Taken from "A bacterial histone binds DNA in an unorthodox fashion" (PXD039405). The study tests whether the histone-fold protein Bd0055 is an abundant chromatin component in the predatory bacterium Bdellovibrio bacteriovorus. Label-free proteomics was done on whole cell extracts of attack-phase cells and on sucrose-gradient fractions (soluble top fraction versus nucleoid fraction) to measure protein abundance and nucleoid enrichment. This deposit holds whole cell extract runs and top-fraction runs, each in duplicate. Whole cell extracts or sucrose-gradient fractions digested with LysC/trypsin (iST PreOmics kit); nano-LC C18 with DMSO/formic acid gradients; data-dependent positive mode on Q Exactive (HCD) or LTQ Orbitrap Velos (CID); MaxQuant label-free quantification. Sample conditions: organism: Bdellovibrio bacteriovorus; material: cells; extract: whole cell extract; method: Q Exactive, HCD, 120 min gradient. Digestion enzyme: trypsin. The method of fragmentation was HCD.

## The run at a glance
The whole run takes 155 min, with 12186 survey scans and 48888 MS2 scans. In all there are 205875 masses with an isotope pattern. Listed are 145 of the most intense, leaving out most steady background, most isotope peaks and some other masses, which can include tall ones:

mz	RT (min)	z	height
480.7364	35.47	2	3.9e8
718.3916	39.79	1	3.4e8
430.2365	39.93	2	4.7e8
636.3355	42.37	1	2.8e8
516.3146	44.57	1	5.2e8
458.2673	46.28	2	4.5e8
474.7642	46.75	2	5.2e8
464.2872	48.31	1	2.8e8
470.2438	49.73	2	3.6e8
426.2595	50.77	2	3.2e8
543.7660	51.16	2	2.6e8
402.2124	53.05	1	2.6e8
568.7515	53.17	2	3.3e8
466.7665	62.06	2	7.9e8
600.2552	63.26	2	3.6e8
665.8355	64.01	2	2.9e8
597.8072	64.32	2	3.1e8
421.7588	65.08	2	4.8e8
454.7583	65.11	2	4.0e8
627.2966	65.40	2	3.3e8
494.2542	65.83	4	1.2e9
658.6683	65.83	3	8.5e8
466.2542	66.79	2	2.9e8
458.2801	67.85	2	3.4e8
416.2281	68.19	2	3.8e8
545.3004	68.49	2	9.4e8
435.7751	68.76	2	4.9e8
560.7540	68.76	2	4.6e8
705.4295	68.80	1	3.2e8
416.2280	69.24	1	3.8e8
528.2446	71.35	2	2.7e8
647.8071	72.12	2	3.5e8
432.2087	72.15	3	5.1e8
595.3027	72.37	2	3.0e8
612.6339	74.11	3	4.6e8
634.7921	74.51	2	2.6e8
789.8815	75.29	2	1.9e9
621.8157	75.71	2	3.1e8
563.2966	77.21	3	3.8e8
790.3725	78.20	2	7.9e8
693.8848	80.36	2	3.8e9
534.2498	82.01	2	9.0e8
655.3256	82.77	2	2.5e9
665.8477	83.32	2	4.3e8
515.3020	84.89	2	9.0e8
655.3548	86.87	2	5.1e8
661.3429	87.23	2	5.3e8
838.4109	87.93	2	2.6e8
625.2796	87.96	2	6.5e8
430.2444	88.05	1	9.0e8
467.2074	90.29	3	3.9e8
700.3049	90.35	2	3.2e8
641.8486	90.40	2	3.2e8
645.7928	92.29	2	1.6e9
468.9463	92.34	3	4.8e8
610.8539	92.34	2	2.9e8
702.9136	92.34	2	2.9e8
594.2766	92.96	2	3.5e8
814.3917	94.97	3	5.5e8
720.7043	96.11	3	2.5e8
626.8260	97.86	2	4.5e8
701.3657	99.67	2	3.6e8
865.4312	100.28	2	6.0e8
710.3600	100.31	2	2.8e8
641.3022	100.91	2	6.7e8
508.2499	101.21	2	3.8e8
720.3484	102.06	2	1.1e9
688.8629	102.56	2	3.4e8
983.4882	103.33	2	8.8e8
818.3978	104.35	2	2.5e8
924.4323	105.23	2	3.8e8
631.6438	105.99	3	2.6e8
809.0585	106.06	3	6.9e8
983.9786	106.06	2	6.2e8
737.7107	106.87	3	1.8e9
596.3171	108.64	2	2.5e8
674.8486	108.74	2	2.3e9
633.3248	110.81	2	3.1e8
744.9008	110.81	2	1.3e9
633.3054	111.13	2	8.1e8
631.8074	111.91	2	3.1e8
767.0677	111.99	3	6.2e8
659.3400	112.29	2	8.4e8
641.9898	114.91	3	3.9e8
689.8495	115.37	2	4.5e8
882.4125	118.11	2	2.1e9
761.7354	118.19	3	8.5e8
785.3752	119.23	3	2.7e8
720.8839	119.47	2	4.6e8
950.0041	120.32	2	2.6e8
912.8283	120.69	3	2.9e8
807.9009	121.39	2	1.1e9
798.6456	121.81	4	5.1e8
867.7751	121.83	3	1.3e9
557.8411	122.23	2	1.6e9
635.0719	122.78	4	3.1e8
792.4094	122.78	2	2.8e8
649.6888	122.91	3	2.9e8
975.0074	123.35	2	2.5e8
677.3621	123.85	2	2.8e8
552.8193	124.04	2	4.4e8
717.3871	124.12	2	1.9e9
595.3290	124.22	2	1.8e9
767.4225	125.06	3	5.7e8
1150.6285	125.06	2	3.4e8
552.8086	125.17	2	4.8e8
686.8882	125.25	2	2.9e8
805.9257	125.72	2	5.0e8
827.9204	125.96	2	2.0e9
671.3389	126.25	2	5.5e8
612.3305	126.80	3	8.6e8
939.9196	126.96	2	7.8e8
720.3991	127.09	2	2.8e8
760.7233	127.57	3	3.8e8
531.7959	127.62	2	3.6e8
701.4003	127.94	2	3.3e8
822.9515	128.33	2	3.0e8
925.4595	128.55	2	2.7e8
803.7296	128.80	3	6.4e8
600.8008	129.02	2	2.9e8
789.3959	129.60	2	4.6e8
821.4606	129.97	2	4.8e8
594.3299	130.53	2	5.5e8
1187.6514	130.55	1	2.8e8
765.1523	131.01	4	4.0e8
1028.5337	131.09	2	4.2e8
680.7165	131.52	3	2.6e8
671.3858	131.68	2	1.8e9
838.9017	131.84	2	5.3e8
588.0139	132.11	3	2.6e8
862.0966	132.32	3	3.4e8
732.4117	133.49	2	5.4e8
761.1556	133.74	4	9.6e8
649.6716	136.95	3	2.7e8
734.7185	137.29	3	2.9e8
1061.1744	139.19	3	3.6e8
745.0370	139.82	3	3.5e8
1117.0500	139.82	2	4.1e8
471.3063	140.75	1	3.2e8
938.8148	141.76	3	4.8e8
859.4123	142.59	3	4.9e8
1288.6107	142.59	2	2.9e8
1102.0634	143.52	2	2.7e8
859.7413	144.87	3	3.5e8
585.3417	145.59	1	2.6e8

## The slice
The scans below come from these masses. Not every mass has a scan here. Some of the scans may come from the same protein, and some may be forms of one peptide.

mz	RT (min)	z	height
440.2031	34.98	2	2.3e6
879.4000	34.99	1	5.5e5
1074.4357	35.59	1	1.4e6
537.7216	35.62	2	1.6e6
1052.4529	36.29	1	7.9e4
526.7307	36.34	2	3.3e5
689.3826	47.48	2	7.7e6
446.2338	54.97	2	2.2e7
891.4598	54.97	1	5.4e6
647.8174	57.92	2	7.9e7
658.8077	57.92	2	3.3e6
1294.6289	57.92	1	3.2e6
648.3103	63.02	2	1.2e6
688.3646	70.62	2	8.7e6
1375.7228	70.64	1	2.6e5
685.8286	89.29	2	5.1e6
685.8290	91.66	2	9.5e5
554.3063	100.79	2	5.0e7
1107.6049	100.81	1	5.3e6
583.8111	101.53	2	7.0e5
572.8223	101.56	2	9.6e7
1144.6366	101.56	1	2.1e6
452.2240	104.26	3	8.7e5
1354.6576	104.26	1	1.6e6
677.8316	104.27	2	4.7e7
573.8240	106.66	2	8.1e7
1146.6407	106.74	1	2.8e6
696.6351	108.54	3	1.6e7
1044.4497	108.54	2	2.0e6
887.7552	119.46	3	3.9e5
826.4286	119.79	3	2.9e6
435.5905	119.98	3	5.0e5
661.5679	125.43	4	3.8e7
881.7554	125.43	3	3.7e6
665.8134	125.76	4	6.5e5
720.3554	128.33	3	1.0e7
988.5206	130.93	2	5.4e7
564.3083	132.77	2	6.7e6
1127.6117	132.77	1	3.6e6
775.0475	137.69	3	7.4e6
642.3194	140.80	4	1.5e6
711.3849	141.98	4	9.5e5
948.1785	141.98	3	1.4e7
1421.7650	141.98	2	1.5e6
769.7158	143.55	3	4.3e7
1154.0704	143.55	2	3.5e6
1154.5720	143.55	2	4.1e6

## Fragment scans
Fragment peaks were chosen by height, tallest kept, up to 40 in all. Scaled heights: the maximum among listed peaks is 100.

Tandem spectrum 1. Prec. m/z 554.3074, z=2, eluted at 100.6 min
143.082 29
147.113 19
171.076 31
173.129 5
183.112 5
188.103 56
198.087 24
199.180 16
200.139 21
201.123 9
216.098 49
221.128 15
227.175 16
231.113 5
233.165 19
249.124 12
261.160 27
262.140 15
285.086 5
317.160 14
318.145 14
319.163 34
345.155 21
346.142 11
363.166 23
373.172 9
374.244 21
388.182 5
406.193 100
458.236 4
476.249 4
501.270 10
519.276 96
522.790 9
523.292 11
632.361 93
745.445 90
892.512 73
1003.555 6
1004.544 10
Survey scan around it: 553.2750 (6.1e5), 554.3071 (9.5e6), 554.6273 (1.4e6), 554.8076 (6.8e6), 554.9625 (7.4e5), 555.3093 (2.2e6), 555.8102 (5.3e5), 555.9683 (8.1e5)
Peak assignments:
147.113: y1
173.129: int IS-CO
183.112: int IS-H2O
188.103: a2
198.087: b2-H2O
199.180: int LI-CO
201.123: int IS
216.098: b2
221.128: int TF-CO
227.175: int LI
231.113: int TF-H2O
233.165: int FL-CO
249.124: int TF
261.160: int FL
262.140: y2
319.163: y3
345.155: b3-H2O
346.142: b3-NH3
363.166: b3
373.172: int ISGD
374.244: int FLI
388.182: y4-H2O
406.193: y4
458.236: b4-H2O
476.249: b4
501.270: y5-H2O
519.276: y5
632.361: y6
745.445: y7
892.512: y8
Peptide: NTFLIISGDK (confidence 0.99)
Source protein: Putative transcriptional regulator (Bd3465, Q6MHS5)

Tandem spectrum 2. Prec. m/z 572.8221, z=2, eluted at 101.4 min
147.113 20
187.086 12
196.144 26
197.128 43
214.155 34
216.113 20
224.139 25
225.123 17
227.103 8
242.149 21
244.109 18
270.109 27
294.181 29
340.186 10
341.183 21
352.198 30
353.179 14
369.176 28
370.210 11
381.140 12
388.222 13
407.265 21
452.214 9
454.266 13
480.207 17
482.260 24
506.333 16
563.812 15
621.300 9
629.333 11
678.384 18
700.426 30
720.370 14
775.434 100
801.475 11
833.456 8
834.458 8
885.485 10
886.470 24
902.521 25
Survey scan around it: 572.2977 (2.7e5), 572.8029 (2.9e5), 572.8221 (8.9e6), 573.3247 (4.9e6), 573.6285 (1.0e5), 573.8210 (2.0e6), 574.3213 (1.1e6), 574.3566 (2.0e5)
Peak assignments:
147.113: y1
214.155: a2
224.139: b2-H2O
225.123: b2-NH3
242.149: b2
270.109: int PGD
294.181: y2
352.198: b3-H2O
353.179: b3-NH3
369.176: int PGDV
370.210: b3
388.222: y7++
407.265: y3
482.260: int PGDVL
506.333: y4
563.812: prec-H2O++
621.300: b6-H2O
629.333: int PGDVLF
678.384: y6
720.370: b7-H2O
775.434: y7
833.456: b8-H2O
834.458: b8-H2O isotope
885.485: y8-H2O
886.470: y8-NH3
Peptide: QLQPGDVLFK (confidence 0.99)
Source protein: Putative transcriptional regulator (Bd3465, Q6MHS5)

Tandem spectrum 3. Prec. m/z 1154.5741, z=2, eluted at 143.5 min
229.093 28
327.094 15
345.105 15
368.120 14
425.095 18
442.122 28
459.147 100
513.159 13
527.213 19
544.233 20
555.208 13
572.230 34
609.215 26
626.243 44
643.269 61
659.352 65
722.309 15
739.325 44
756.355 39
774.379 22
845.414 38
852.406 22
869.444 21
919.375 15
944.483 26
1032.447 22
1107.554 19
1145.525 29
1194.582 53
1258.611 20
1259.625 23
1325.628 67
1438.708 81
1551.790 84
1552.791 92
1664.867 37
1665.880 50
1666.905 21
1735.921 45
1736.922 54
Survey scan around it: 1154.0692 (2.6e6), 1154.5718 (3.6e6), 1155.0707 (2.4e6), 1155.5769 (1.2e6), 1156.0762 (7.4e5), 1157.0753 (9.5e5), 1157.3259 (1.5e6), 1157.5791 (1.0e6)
Peak assignments:
229.093: b2
327.094: b3-NH3
345.105: int NDD
368.120: int DHD
442.122: b4-NH3
459.147: b4
544.233: a5
555.208: b5-NH3
572.230: b5
626.243: b6-NH3
643.269: b6
659.352: y5
739.325: b7-NH3
756.355: b7
774.379: y6
845.414: y7
852.406: b8-NH3
869.444: b8
944.483: y8
1107.554: y9
1194.582: y10
1325.628: y11
1438.708: y12
1551.790: y13
1552.791: y13 isotope
1664.867: y14
1665.880: y14 isotope
1735.921: y15
1736.922: y15 isotope
Peptide: NNDDIAIIIMSYVADHDIFK selected as M+1 (confidence 0.99)
Source protein: Putative transcriptional regulator (Bd3465, Q6MHS5)

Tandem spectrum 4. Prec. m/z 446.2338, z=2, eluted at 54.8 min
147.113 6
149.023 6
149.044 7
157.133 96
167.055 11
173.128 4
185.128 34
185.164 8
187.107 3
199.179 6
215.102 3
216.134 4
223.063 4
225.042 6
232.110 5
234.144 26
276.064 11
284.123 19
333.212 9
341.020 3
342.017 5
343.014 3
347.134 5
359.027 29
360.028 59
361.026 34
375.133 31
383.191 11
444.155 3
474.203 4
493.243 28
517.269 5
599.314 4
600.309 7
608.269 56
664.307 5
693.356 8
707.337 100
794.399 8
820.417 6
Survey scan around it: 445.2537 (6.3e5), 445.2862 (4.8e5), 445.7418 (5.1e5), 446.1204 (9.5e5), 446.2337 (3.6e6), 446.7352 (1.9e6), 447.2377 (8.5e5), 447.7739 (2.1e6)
Peak assignments:
147.113: y1
157.133: a2
185.128: b2
187.107: int VS
215.102: int VD
216.134: y2-H2O
234.144: y2
276.064: int DC(cam)
333.212: y3
375.133: int VDC(cam)
474.203: int VDC(cam)V
493.243: y4
608.269: y5
707.337: y6
820.417: y7
Peptide: ALVDC(cam)VSK (confidence 0.99)
Source protein: Putative transcriptional regulator (Bd3465, Q6MHS5)

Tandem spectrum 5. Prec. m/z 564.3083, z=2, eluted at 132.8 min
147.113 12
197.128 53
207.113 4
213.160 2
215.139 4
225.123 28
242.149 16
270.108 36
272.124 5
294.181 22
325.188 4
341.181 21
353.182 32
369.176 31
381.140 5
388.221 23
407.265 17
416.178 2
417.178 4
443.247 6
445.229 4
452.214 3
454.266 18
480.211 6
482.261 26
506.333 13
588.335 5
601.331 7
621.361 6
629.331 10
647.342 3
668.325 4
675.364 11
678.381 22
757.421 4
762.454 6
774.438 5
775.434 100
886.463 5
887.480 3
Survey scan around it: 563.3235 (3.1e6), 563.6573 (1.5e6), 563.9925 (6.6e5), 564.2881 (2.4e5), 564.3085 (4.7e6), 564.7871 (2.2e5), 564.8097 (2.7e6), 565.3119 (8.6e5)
Against scan 2, the neutral mass is about 17.03 Da lighter. Shared peaks include that scan's y1, y2, y3, y4, y6, y7 and y7++. Shifted by that mass: scan 2's b2 to 225.123, b3 to 353.182.
Peak assignments:
147.113: y1
197.128: a2
207.113: b2-H2O
213.160: int VL
225.123: b2
242.149: int LQ
270.108: int PGD
272.124: int GDV
294.181: y2
325.188: a3
353.182: b3
369.176: int PGDV
388.221: y7++
407.265: y3
443.247: y8-H2O++
482.261: int PGDVL
506.333: y4
621.361: y5
629.331: int PGDVLF
678.381: y6
757.421: y7-H2O
775.434: y7
886.463: y8-NH3
Peptide: (pyro)-QLQPGDVLFK (confidence 0.99)
Source protein: Putative transcriptional regulator (Bd3465, Q6MHS5)
Likely interfering peptide: ITTELIEIVSGAEALK [z=3] - b2 215.139, b4 445.229, y6 588.335, y7 675.364, y8 774.438

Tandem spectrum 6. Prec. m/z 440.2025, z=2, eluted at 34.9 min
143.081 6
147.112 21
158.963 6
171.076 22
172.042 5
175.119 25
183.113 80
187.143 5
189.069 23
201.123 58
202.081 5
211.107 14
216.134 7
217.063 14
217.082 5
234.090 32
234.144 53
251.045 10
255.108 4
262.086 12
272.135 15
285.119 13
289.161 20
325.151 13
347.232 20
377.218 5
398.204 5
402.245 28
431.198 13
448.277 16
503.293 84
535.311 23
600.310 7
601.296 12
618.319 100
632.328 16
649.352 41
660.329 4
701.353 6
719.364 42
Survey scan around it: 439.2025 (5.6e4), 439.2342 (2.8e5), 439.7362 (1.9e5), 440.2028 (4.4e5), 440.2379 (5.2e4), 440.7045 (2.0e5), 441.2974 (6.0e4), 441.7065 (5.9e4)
Peak assignments:
175.119: y1
217.082: int TD
234.090: a2
262.086: b2
272.135: y2-NH3
289.161: y2
402.245: y3
431.198: prec-H2O++
503.293: y4
600.310: y5-H2O
601.296: y5-NH3
618.319: y5
701.353: y6-H2O
719.364: y6
Peptide: C(cam)TDTLNR (confidence 0.99)
Source protein: Putative transcriptional regulator (Bd3465, Q6MHS5)

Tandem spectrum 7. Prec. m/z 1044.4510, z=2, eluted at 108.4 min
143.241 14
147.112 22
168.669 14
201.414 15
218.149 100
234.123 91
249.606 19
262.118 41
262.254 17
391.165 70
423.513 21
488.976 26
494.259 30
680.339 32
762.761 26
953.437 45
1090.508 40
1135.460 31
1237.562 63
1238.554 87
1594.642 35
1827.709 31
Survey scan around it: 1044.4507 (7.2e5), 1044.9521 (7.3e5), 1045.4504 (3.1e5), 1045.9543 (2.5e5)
Peak assignments:
147.112: y1
218.149: y2
234.123: a2
262.118: b2
391.165: b3
494.259: y4
680.339: y5
953.437: y8
1135.460: b9
1237.562: y10
1594.642: b13
Peptide: NFENC(cam)SVFHGSEWFEAK (confidence 0.99)
Source protein: Putative transcriptional regulator (Bd3465, Q6MHS5)

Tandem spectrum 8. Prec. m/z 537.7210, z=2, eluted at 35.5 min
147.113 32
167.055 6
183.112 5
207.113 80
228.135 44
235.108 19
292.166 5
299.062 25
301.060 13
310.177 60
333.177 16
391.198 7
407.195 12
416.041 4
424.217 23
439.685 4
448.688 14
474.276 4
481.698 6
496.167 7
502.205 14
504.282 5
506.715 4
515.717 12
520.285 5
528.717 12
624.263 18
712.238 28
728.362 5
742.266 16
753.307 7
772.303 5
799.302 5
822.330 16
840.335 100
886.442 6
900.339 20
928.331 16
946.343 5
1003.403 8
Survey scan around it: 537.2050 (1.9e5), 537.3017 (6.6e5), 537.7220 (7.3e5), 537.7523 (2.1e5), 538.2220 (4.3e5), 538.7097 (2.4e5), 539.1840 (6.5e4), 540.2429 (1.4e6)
Peak assignments:
147.113: y1
207.113: a2
235.108: b2
333.177: y3
502.205: y9++
528.717: prec-H2O++
624.263: y6
742.266: b7
753.307: y7
822.330: y8-H2O
840.335: y8
900.339: a9
928.331: b9
1003.403: y9
Peptide: AYSEGPDGEK plus a sodium ion in place of a proton (+21.982 Da), site not determined (confidence 0.90)
Source protein: Putative transcriptional regulator (Bd3465, Q6MHS5)

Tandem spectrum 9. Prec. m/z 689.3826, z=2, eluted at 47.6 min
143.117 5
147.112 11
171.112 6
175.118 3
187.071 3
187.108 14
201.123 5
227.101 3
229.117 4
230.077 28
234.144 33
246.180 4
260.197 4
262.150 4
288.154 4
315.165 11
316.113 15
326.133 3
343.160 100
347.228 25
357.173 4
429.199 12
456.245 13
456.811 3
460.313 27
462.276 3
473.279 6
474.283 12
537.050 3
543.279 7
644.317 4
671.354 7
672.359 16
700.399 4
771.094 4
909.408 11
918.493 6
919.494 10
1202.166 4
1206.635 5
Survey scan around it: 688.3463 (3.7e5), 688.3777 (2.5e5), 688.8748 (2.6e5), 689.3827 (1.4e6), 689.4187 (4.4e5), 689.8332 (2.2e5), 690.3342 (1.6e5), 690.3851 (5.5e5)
Peak assignments: none
Peptide: unidentified

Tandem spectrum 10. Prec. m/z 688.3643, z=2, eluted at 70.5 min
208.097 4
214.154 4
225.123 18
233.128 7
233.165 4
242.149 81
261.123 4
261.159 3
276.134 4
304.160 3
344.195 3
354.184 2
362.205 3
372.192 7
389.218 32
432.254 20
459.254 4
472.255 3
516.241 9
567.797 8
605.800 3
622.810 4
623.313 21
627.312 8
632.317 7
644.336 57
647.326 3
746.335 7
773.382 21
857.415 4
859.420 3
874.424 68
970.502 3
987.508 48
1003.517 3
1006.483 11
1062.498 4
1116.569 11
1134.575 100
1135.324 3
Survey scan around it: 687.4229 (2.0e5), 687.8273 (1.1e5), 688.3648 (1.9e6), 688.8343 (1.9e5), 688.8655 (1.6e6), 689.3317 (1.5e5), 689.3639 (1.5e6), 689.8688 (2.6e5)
Peak assignments:
214.154: a2
225.123: b2-NH3
233.165: int FL-CO
242.149: b2
261.159: int FL
276.134: int QF
344.195: int FLT-H2O
362.205: int FLT
372.192: b3-NH3
389.218: b3
432.254: y3
567.797: y9++
622.810: y10-H2O++
623.313: y10-NH3++
627.312: y5-NH3
644.336: y5
773.382: y6
874.424: y7
987.508: y8
1116.569: y9-H2O
1134.575: y9
Peptide: IQFLTEPDREK (confidence 0.99)
Source protein: Putative transcriptional regulator (Bd3465, Q6MHS5)

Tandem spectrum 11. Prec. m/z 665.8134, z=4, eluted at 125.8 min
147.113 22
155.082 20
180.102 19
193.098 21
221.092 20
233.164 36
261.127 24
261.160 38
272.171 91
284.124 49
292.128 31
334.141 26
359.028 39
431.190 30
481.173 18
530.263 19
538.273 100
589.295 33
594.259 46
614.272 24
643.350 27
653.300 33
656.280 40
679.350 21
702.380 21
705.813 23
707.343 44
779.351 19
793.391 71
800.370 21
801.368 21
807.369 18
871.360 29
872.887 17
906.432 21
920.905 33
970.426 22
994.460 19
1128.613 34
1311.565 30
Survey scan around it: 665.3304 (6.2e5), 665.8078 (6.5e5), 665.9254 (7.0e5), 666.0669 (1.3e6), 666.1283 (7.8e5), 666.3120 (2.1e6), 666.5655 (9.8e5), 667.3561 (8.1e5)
Peak assignments:
155.082: int PG
261.127: b2
272.171: y2
284.124: int PGE
334.141: int FGE
431.190: int PGEF
481.173: int M(ox)FGE
530.263: b5-CH4SO
538.273: y4
594.259: b5
614.272: y16+++
653.300: y5
656.280: y11++
679.350: a6
705.813: y12++
707.343: b6
779.351: y13++
800.370: y6
801.368: y6 isotope
920.905: y16++
994.460: y8
1311.565: y11
Peptide: IM(ox)FGEILPGEFVGEMGHFN(deam)HEPR (confidence 0.99)
Source protein: Putative transcriptional regulator (Bd3465, Q6MHS5)

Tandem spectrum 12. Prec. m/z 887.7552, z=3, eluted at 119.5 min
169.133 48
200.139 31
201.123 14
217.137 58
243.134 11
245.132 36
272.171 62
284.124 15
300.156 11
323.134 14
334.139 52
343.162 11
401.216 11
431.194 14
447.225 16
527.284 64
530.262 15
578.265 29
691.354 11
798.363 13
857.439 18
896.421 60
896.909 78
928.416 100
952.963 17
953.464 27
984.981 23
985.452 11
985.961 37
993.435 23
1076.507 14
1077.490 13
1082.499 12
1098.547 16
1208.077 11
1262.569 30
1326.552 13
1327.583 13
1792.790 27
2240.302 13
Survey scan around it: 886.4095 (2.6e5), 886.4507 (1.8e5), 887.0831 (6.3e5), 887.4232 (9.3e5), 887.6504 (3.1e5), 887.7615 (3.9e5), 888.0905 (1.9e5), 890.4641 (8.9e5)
Peak assignments:
217.137: a2
245.132: b2
272.171: y2
284.124: int PGE
300.156: int GEI
334.139: int FGE
401.216: y3
431.194: int PGEF
447.225: int FGEI
530.262: int PGEFV
578.265: b5
691.354: b6
896.421: y16-CH4SO++
928.416: y16++
1076.507: y9-CH4SO
1208.077: y21++
1262.569: y11-CH4SO
1326.552: y11
Peptide: IMFGEILPGEFVGEM(ox)GHFNHEPR selected as M+2 (confidence 0.90)
Source protein: Putative transcriptional regulator (Bd3465, Q6MHS5)

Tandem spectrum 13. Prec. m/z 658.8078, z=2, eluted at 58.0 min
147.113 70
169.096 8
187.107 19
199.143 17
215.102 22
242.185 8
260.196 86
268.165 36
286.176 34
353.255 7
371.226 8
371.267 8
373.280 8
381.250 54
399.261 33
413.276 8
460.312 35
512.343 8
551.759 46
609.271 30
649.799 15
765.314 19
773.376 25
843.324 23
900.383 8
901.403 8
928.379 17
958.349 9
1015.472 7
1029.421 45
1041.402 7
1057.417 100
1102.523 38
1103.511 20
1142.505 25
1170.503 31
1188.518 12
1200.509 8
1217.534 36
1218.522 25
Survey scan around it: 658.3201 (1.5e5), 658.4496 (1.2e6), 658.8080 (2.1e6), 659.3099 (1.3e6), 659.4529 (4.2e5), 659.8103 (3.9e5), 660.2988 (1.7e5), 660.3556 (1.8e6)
Peak assignments: none
Peptide: unassigned

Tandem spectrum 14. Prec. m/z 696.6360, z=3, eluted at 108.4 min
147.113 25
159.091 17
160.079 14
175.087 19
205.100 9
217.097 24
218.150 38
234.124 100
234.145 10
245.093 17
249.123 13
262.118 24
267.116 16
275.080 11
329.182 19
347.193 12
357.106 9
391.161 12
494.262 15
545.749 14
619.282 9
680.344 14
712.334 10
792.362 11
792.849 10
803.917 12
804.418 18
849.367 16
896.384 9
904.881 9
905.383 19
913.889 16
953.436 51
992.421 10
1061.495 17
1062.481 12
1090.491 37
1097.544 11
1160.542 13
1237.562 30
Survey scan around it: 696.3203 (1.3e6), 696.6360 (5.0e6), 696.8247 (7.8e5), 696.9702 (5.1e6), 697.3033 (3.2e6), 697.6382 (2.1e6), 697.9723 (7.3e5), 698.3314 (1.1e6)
Same neutral mass as scan 7, in a different charge state and at about the same time. Recurring here: that scan's b2, b3, y1, y2, y4, y5, y8 and y10.
Peak assignments:
147.113: y1
159.091: Imm-W
218.150: y2
234.124: a2
245.093: b2-NH3
262.118: b2
275.080: int NC(cam)
329.182: y3-H2O
347.193: y3
391.161: b3
494.262: y4
545.749: y9++
619.282: y10++
680.344: y5
712.334: y12++
849.367: y14++
904.881: y15-H2O++
905.383: y15-NH3++
913.889: y15++
953.436: y8
1090.491: y9
1237.562: y10
Peptide: NFENC(cam)SVFHGSEWFEAK (confidence 0.99)
Source protein: Putative transcriptional regulator (Bd3465, Q6MHS5)

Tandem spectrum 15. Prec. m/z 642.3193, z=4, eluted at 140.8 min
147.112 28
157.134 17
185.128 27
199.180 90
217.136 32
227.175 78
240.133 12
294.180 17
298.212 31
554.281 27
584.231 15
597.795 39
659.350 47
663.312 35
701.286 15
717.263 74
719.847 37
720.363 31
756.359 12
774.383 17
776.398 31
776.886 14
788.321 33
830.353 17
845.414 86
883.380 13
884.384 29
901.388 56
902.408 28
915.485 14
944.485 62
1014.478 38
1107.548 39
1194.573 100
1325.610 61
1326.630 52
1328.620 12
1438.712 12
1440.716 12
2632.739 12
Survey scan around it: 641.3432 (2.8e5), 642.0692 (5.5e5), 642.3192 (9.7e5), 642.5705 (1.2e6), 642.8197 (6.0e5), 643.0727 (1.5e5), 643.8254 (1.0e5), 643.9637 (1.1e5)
Peak assignments:
147.112: y1
157.134: int IA-CO
185.128: int IA
199.180: int II-CO
227.175: int II
240.133: b2-H2O
294.180: y2
298.212: int IAI
554.281: y9++
584.231: b5-H2O
597.795: y10++
659.350: y5
663.312: y11++
717.263: b6
719.847: y12++
756.359: y6-H2O
774.383: y6
776.398: y13++
830.353: b7
845.414: y7
883.380: b8-H2O
884.384: b8-H2O isotope
901.388: b8
944.485: y8
1014.478: b9
1107.548: y9
1194.573: y10
1325.610: y11
1438.712: y12
1440.716: b13-H2O
Peptide: EKNN(deam)DDIAIIIMSYVADHDIFK selected as M+1 (confidence 0.50); alternatively EKN(deam)NDDIAIIIMSYVADHDIFK selected as M+1 (confidence 0.40)
Source protein: Putative transcriptional regulator (Bd3465, Q6MHS5)

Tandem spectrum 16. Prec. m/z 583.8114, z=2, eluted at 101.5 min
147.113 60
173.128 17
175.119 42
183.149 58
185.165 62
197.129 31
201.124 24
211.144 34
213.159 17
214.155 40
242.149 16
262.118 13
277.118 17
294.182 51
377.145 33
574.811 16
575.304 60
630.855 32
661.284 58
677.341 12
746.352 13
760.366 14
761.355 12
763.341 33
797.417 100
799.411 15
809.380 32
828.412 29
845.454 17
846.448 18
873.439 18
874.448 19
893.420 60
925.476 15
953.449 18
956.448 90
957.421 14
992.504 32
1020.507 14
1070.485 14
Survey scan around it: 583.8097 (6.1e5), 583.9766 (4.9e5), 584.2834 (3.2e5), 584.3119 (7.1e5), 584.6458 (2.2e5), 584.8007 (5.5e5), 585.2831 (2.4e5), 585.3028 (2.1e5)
Compared with scan 2, the neutral mass is about 21.98 Da heavier. Recurring here: that scan's b2, y1 and y2. Moved by the same mass: that scan's y7 to 797.417.
Peak assignments:
147.113: y1
214.155: a2
242.149: b2
294.182: y2
574.811: prec-H2O++
575.304: prec-NH3++
661.284: b6
760.366: b7
797.417: y7
845.454: a8
873.439: b8
874.448: b8 isotope
925.476: y8
1020.507: b9
Peptide: QLQPGDVLFK plus a sodium ion in place of a proton (+21.982 Da), site not determined (confidence 0.90)
Source protein: Putative transcriptional regulator (Bd3465, Q6MHS5)

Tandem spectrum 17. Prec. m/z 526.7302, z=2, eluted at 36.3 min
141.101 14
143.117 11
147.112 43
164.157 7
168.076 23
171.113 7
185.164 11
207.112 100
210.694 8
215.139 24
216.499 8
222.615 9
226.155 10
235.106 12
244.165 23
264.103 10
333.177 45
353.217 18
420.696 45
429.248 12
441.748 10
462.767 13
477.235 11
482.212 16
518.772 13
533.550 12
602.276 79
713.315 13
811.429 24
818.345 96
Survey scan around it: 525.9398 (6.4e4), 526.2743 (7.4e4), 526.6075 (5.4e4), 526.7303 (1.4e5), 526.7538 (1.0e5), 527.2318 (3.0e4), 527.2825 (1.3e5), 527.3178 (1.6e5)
Against scan 8, this peptide measures about 21.98 Da lighter. Shared peaks include that scan's b2, y1 and y3. Moved by the same mass: scan 8's y6 to 602.276, y8 to 818.345.
Peak assignments:
147.112: y1
207.112: a2
235.106: b2
333.177: y3
482.212: y9-H2O++
602.276: y6
713.315: y7-H2O
818.345: y8
Peptide: AYSEGPDGEK (confidence 0.90)
Source protein: Putative transcriptional regulator (Bd3465, Q6MHS5)

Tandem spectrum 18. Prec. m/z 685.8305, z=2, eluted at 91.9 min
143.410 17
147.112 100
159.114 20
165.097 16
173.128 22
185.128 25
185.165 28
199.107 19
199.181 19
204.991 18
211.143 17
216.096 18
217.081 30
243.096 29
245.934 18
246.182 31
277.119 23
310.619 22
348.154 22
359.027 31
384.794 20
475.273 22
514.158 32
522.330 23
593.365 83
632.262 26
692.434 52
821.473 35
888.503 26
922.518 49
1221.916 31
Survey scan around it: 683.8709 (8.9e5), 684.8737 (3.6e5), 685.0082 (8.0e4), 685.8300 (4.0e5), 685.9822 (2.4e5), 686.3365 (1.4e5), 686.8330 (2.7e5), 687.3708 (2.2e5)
Peak assignments:
147.112: y1
246.182: y2
522.330: y4
593.365: y5
692.434: y6
821.473: y7
922.518: y8
Peptide: EGDM(ox)TEVAYIVK (confidence 0.99)
Source protein: Putative transcriptional regulator (Bd3465, Q6MHS5)

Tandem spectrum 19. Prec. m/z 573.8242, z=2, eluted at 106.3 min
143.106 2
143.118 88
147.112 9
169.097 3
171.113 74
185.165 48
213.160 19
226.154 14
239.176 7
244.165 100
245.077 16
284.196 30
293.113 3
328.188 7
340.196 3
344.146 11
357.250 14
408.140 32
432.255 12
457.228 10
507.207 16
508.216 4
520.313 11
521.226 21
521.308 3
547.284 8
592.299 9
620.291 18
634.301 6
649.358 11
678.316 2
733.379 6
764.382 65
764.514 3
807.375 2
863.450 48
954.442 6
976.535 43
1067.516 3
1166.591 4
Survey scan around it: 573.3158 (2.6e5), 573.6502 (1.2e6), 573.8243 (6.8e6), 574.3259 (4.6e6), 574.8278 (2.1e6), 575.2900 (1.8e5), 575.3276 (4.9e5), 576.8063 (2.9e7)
Peak assignments:
143.118: a2
147.112: y1
171.113: b2
185.165: int VL-CO
213.160: int VL
226.154: y2-H2O
244.165: y2
245.077: int DE
284.196: b3
293.113: int EY
328.188: int LVD
344.146: int VDE
357.250: y3
408.140: int DEY
457.228: int LVDE
507.207: int VDEY
520.313: y4
521.226: int DEYL
649.358: y5
764.382: y6
863.450: y7
976.535: y8
Peptide: AVLVDEYLPK (confidence 0.99)
Source protein: Putative transcriptional regulator (Bd3465, Q6MHS5)

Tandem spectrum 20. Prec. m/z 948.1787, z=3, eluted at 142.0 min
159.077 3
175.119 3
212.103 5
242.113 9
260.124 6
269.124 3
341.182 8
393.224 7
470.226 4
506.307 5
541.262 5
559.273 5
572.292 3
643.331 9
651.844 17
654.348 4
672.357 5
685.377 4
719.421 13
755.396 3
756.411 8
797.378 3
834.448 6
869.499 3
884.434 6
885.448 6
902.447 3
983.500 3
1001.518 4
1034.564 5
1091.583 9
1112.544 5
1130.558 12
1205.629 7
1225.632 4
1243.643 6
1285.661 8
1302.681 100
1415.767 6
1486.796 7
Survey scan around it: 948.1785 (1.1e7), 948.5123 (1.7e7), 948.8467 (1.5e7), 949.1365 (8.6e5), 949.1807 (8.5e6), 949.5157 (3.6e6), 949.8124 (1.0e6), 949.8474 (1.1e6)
Peak assignments:
159.077: b2
175.119: y1
212.103: int PN
242.113: b3-H2O
260.124: b3
269.124: int PNG
341.182: b4-H2O
393.224: y3
470.226: b5-H2O
506.307: y4
541.262: b6-H2O
559.273: b6
643.331: y12-NH3++
651.844: y12++
654.348: b7-H2O
672.357: b7
719.421: y6
755.396: b8-H2O
834.448: y7
884.434: b9-H2O
902.447: b9
983.500: b10-H2O
1001.518: b10
1034.564: y9
1091.583: y10
1112.544: b11-H2O
1130.558: b11
1205.629: y11
1225.632: b12-H2O
1243.643: b12
1285.661: y12-NH3
1302.681: y12
1415.767: y13
1486.796: y14
Peptide: SATVEAITEVELIAIPNGSLDNVIFAR (confidence 0.99)
Source protein: Putative transcriptional regulator (Bd3465, Q6MHS5)

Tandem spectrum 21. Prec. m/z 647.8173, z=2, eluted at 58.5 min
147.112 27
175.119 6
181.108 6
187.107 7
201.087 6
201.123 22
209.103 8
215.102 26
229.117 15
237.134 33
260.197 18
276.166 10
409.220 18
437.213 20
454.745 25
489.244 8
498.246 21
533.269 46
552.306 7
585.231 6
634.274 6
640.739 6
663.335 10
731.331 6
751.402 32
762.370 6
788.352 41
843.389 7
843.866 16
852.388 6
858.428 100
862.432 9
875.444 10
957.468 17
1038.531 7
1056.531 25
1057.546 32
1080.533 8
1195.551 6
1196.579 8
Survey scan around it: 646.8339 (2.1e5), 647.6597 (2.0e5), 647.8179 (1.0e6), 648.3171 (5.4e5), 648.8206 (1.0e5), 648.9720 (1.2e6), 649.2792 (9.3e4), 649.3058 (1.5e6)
Peak assignments:
147.112: y1
187.107: a2
215.102: b2
260.197: y2
552.306: y4
663.335: y5-NH3
751.402: y6
862.432: y7-NH3
1080.533: y9
1195.551: y10
Peptide: VDSNQAQYELK (confidence 0.99)
Source protein: Putative transcriptional regulator (Bd3465, Q6MHS5)

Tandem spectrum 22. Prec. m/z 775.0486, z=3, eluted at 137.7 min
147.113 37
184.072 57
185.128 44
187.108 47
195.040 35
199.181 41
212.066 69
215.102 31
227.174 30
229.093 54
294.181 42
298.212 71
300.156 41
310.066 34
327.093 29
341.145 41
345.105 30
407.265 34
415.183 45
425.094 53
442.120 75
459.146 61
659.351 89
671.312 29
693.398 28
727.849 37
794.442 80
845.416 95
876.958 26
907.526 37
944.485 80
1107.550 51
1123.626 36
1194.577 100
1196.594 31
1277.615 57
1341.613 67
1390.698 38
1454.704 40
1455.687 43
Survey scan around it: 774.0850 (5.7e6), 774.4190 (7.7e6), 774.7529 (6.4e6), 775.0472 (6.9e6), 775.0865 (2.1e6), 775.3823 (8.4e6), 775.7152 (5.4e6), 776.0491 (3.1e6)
Peak assignments:
147.113: y1
185.128: int IA
199.181: int II-CO
212.066: b2-NH3
227.174: int II
229.093: b2
294.181: y2
298.212: int IAI
300.156: int DIA
327.093: b3-NH3
345.105: int NDD
407.265: y3
415.183: int DDIA
442.120: b4-NH3
459.146: b4
659.351: y5
671.312: y11++
727.849: y12++
845.416: y7
944.485: y8
1107.550: y9
1194.577: y10
1277.615: y11-CH4SO
1341.613: y11
1390.698: y12-CH4SO
1454.704: y12
Peptide: NNDDIAIIIM(ox)SYVADHDIFK (confidence 0.99)
Source protein: Putative transcriptional regulator (Bd3465, Q6MHS5)

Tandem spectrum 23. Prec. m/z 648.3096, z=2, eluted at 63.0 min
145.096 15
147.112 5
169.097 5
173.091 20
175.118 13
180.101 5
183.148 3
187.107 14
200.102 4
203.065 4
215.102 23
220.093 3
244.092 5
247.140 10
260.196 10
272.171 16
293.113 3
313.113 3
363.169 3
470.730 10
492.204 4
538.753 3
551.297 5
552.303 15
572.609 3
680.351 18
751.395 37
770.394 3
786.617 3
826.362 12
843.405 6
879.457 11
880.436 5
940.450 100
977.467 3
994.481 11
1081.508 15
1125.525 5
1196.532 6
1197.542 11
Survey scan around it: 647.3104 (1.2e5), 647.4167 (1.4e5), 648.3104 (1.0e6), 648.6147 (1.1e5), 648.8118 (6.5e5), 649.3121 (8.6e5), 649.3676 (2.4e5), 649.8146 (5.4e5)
Compared with scan 21, the neutral mass is about 0.98 Da heavier. The peaks in common include scan 21's b2, y1, y2, y4 and y6. Moved by the same mass: scan 21's y9 to 1081.508, y10 to 1196.532.
Peak assignments:
147.112: y1
187.107: a2
215.102: b2
260.196: y2
492.204: int AQYE
552.303: y4
680.351: y5
751.395: y6
879.457: y7
977.467: y8-NH3
994.481: y8
1081.508: y9
1196.532: y10
Peptide: VDSN(deam)QAQYELK (confidence 0.65); alternatively VDSNQ(deam)AQYELK (confidence 0.30)
Too few site-determining ions to place the modification firmly.
Source protein: Putative transcriptional regulator (Bd3465, Q6MHS5)

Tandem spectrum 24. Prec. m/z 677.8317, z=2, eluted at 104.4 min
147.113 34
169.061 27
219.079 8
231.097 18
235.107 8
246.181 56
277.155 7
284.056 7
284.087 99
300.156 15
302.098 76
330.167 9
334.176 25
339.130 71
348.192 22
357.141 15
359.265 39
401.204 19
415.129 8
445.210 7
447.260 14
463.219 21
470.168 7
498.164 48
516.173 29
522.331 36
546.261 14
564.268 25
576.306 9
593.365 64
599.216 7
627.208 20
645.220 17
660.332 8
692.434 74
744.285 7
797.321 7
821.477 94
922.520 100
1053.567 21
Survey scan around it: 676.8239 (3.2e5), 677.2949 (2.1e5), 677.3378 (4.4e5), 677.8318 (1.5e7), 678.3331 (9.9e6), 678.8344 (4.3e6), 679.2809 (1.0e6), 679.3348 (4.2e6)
Compared with scan 18, this peptide measures about 16.00 Da lighter. The peaks in common include that scan's y1, y2, y4, y5, y6, y7 and y8.
Peak assignments:
147.113: y1
169.061: b2-H2O
231.097: int TE
235.107: int AY
246.181: y2
277.155: int YI
284.087: b3-H2O
300.156: int EVA
302.098: b3
330.167: int TEV
334.176: int VAY
348.192: int AYI
359.265: y3
401.204: int TEVA
415.129: b4-H2O
447.260: int VAYI
463.219: int EVAY
516.173: b5-H2O
522.331: y4
593.365: y5
645.220: b6-H2O
692.434: y6
744.285: b7-H2O
821.477: y7
922.520: y8
1053.567: y9
Peptide: EGDMTEVAYIVK (confidence 0.99)
Source protein: Putative transcriptional regulator (Bd3465, Q6MHS5)

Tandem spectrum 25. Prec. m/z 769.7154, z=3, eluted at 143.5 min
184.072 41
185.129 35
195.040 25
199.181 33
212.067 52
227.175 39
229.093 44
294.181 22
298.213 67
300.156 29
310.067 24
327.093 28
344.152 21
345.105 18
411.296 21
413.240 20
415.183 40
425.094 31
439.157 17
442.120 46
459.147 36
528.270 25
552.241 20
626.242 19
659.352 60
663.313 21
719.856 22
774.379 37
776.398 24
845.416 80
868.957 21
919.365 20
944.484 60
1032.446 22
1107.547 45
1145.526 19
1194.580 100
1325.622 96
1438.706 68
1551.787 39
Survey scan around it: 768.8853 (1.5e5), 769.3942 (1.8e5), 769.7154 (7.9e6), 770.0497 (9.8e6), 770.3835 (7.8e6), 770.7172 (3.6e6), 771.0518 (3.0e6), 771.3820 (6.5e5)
Against scan 22, the neutral mass is about 16.00 Da lighter. Shared peaks include that scan's b2, b4, y2, y5, y7, y8, y9 and y10. Moved by the same mass, divided by the ion's charge: scan 22's y11 to 1325.622, y11++ to 663.313, y12 to 1438.706, y12++ to 719.856.
Peak assignments:
185.129: int IA
199.181: int II-CO
212.067: b2-NH3
227.175: int II
229.093: b2
294.181: y2
298.213: int IAI
300.156: int DIA
327.093: b3-NH3
345.105: int NDD
411.296: int IAII
413.240: int DIAI
415.183: int DDIA
439.157: int ADHD
442.120: b4-NH3
459.147: b4
626.242: b6-NH3
659.352: y5
663.313: y11++
719.856: y12++
774.379: y6
776.398: y13++
845.416: y7
944.484: y8
1107.547: y9
1194.580: y10
1325.622: y11
1438.706: y12
1551.787: y13
Peptide: NNDDIAIIIMSYVADHDIFK (confidence 0.99)
Source protein: Putative transcriptional regulator (Bd3465, Q6MHS5)

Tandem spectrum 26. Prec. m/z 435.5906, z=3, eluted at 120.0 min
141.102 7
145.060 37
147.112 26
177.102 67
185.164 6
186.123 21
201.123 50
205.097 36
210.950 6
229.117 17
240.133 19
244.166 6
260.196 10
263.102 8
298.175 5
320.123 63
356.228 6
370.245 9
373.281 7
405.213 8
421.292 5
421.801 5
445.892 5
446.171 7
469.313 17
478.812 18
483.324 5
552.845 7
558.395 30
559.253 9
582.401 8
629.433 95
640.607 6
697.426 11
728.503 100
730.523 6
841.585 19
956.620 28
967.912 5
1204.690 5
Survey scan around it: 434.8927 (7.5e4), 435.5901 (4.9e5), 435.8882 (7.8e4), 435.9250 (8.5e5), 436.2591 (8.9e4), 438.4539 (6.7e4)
Peak assignments:
145.060: b2
147.112: y1
177.102: int GF-CO
201.123: int DI-CO
205.097: int GF
229.117: int DI
260.196: y2
263.102: int FD
320.123: int GFD
356.228: int VAK(cam)
370.245: int AK(cam)I
373.281: y3
421.292: y7++
446.171: b5-H2O
469.313: int IVAK(cam)
478.812: y8++
558.395: y4
559.253: b6-H2O
629.433: y5
728.503: y6
841.585: y7
956.620: y8
Peptide: GSGFDIVAK(cam)ILK (confidence 0.90)
Source protein: Putative transcriptional regulator (Bd3465, Q6MHS5)

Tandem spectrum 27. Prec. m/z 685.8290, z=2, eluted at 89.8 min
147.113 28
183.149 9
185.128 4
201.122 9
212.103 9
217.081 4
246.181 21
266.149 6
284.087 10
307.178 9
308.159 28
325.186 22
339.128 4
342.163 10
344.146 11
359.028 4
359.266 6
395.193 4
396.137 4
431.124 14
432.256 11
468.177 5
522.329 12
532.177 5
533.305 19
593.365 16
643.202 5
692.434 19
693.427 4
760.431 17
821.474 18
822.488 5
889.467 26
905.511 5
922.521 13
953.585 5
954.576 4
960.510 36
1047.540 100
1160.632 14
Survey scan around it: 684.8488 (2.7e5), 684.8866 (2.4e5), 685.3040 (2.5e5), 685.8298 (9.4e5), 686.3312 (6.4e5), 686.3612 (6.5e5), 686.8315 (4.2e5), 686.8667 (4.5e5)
The same precursor as scan 18, but 2 min earlier. The peaks in common include scan 18's y1, y2, y4, y5, y6, y7 and y8.
Peak assignments:
147.113: y1
246.181: y2
284.087: b3-H2O
359.266: y3
431.124: b4-H2O
522.329: y4
593.365: y5
692.434: y6
821.474: y7
922.521: y8
Peptide: EGDM(ox)TEVAYIVK (confidence 0.99)
Source protein: Putative transcriptional regulator (Bd3465, Q6MHS5)
Likely interfering peptide: NPISAENITGLSR [z=2] - b2 212.103, b3 325.186, y4 432.256, y5 533.305, y7 760.431, y8 889.467, y9 960.510, y10 1047.540, y11 1160.632

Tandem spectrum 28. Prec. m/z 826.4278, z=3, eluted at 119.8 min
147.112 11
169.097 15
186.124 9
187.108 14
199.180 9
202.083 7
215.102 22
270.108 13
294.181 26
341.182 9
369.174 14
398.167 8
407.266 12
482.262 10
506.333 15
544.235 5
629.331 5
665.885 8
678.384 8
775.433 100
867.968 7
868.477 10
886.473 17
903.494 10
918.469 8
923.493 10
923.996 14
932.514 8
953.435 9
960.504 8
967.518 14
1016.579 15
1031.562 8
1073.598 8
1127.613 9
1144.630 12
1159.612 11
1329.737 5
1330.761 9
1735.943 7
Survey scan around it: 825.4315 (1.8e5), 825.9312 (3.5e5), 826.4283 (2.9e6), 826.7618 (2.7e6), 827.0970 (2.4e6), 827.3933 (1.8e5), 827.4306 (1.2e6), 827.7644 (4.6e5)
Compared with scan 2, this peptide measures about 1332.63 Da heavier. The peaks in common include scan 2's y1, y2, y3, y4, y6 and y7.
Peak assignments:
147.112: y1
187.108: a2
202.083: int SN
215.102: b2
270.108: int PGD
294.181: y2
369.174: int PGDV
398.167: b4-H2O
407.266: y3
482.262: int PGDVL
506.333: y4
544.235: b5
629.331: int PGDVLF
678.384: y6
775.433: y7
867.968: y14++
868.477: y14++ isotope
886.473: y8-NH3
903.494: y8
923.493: y15-NH3++
923.996: y15-NH3++ isotope
967.518: y16++
1016.579: y9
1031.562: y17++
1127.613: y10-NH3
1144.630: y10
1329.737: y11
Peptide: VDSNQAQYELK(cam)QLQPGDVLFK (confidence 0.90)
Source protein: Putative transcriptional regulator (Bd3465, Q6MHS5)

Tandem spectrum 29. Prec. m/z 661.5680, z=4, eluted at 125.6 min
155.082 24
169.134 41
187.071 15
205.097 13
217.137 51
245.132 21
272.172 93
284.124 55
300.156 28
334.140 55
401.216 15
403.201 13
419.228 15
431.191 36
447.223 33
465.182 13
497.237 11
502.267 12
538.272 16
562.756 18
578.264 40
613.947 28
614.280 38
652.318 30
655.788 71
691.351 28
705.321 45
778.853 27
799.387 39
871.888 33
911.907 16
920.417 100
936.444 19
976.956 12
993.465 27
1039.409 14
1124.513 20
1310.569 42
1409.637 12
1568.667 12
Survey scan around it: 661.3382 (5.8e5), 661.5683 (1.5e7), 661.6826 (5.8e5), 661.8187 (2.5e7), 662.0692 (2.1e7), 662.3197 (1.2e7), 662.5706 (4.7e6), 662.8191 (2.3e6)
Peak assignments:
155.082: int PG
187.071: int GE
205.097: int FG
217.137: a2
245.132: b2
272.172: y2
284.124: int PGE
300.156: int GEI
334.140: int FGE
401.216: y3
431.191: int PGEF
447.223: int FGEI
465.182: int MFGE
497.237: y8++
538.272: y4
562.756: y9++
578.264: b5
613.947: y16+++
614.280: y16+++ isotope
652.318: y5
655.788: y11++
691.351: b6
705.321: y12++
778.853: y13++
799.387: y6
871.888: y15++
911.907: y16-NH3++
920.417: y16++
936.444: y7
976.956: y17++
993.465: y8
1124.513: y9
1310.569: y11
1409.637: y12
Peptide: IMFGEILPGEFVGEMGHFNHEPR (confidence 0.99)
Source protein: Putative transcriptional regulator (Bd3465, Q6MHS5)

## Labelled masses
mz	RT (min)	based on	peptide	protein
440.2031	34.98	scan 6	C(cam)TDTLNR	Putative transcriptional regulator (Q6MHS5)
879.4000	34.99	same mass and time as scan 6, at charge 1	C(cam)TDTLNR	Putative transcriptional regulator (Q6MHS5)
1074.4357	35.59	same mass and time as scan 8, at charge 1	AYSEGPDGEK with a sodium ion in place of a proton (+21.982 Da); the site is not settled	Putative transcriptional regulator (Q6MHS5)
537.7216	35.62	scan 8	AYSEGPDGEK + a sodium ion in place of a proton (+21.982 Da) (site open)	Putative transcriptional regulator (Q6MHS5)
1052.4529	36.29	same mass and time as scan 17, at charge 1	AYSEGPDGEK	Putative transcriptional regulator (Q6MHS5)
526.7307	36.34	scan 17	AYSEGPDGEK	Putative transcriptional regulator (Q6MHS5)
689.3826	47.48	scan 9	unassigned	-
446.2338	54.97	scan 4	ALVDC(cam)VSK	Putative transcriptional regulator (Q6MHS5)
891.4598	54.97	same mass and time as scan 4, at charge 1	ALVDC(cam)VSK	Putative transcriptional regulator (Q6MHS5)
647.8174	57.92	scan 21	VDSNQAQYELK	Putative transcriptional regulator (Q6MHS5)
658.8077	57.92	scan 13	unassigned	-
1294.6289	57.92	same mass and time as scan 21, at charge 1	VDSNQAQYELK	Putative transcriptional regulator (Q6MHS5)
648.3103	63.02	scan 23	VDSN(deam)QAQYELK (site uncertain)	Putative transcriptional regulator (Q6MHS5)
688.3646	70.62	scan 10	IQFLTEPDREK	Putative transcriptional regulator (Q6MHS5)
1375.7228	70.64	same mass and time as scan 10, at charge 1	IQFLTEPDREK	Putative transcriptional regulator (Q6MHS5)
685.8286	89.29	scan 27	EGDM(ox)TEVAYIVK	Putative transcriptional regulator (Q6MHS5)
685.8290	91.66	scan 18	EGDM(ox)TEVAYIVK	Putative transcriptional regulator (Q6MHS5)
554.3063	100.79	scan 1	NTFLIISGDK	Putative transcriptional regulator (Q6MHS5)
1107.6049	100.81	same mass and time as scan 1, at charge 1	NTFLIISGDK	Putative transcriptional regulator (Q6MHS5)
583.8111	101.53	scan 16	QLQPGDVLFK and a sodium ion in place of a proton (+21.982 Da), position not fixed by the fragments	Putative transcriptional regulator (Q6MHS5)
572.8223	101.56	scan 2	QLQPGDVLFK	Putative transcriptional regulator (Q6MHS5)
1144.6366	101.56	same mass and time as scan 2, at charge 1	QLQPGDVLFK	Putative transcriptional regulator (Q6MHS5)
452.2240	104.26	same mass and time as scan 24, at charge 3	EGDMTEVAYIVK	Putative transcriptional regulator (Q6MHS5)
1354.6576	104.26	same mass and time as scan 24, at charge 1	EGDMTEVAYIVK	Putative transcriptional regulator (Q6MHS5)
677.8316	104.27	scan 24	EGDMTEVAYIVK	Putative transcriptional regulator (Q6MHS5)
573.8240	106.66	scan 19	AVLVDEYLPK	Putative transcriptional regulator (Q6MHS5)
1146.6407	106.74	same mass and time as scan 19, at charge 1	AVLVDEYLPK	Putative transcriptional regulator (Q6MHS5)
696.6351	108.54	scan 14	NFENC(cam)SVFHGSEWFEAK	Putative transcriptional regulator (Q6MHS5)
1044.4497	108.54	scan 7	NFENC(cam)SVFHGSEWFEAK	Putative transcriptional regulator (Q6MHS5)
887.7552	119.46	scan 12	IMFGEILPGEFVGEM(ox)GHFNHEPR selected as M+2	Putative transcriptional regulator (Q6MHS5)
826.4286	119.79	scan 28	VDSNQAQYELK(cam)QLQPGDVLFK	Putative transcriptional regulator (Q6MHS5)
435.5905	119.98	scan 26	GSGFDIVAK(cam)ILK	Putative transcriptional regulator (Q6MHS5)
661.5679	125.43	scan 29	IMFGEILPGEFVGEMGHFNHEPR	Putative transcriptional regulator (Q6MHS5)
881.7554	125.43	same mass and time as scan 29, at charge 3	IMFGEILPGEFVGEMGHFNHEPR	Putative transcriptional regulator (Q6MHS5)
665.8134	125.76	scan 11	IM(ox)FGEILPGEFVGEMGHFN(deam)HEPR	Putative transcriptional regulator (Q6MHS5)
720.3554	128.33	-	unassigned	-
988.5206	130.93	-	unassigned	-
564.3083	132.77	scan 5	(pyro)-QLQPGDVLFK	Putative transcriptional regulator (Q6MHS5)
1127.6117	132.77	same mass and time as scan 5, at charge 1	(pyro)-QLQPGDVLFK	Putative transcriptional regulator (Q6MHS5)
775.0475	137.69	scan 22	NNDDIAIIIM(ox)SYVADHDIFK	Putative transcriptional regulator (Q6MHS5)
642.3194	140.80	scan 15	EKNN(deam)DDIAIIIMSYVADHDIFK selected as M+1 (uncertain)	Putative transcriptional regulator (Q6MHS5)
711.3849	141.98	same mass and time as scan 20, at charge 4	SATVEAITEVELIAIPNGSLDNVIFAR	Putative transcriptional regulator (Q6MHS5)
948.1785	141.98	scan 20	SATVEAITEVELIAIPNGSLDNVIFAR	Putative transcriptional regulator (Q6MHS5)
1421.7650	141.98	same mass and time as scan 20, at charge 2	SATVEAITEVELIAIPNGSLDNVIFAR	Putative transcriptional regulator (Q6MHS5)
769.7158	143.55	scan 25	NNDDIAIIIMSYVADHDIFK	Putative transcriptional regulator (Q6MHS5)
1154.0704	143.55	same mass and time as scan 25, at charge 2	NNDDIAIIIMSYVADHDIFK	Putative transcriptional regulator (Q6MHS5)
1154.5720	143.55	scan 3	NNDDIAIIIMSYVADHDIFK selected as M+1	Putative transcriptional regulator (Q6MHS5)

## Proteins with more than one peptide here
- Scans 1, 2, 3, 4, 5, 6, 7, 8, 10, 11, 12, 14, 15, 16, 17, 18, 19, 20, 21, 22, 23, 24, 25, 26, 27, 28 and 29: 16 peptides of Putative transcriptional regulator (Bd3465, Q6MHS5). These scans cover residues 9-18, 24-47, 57-100, 108-126, 132-164 and 170-229 of its 253 residues.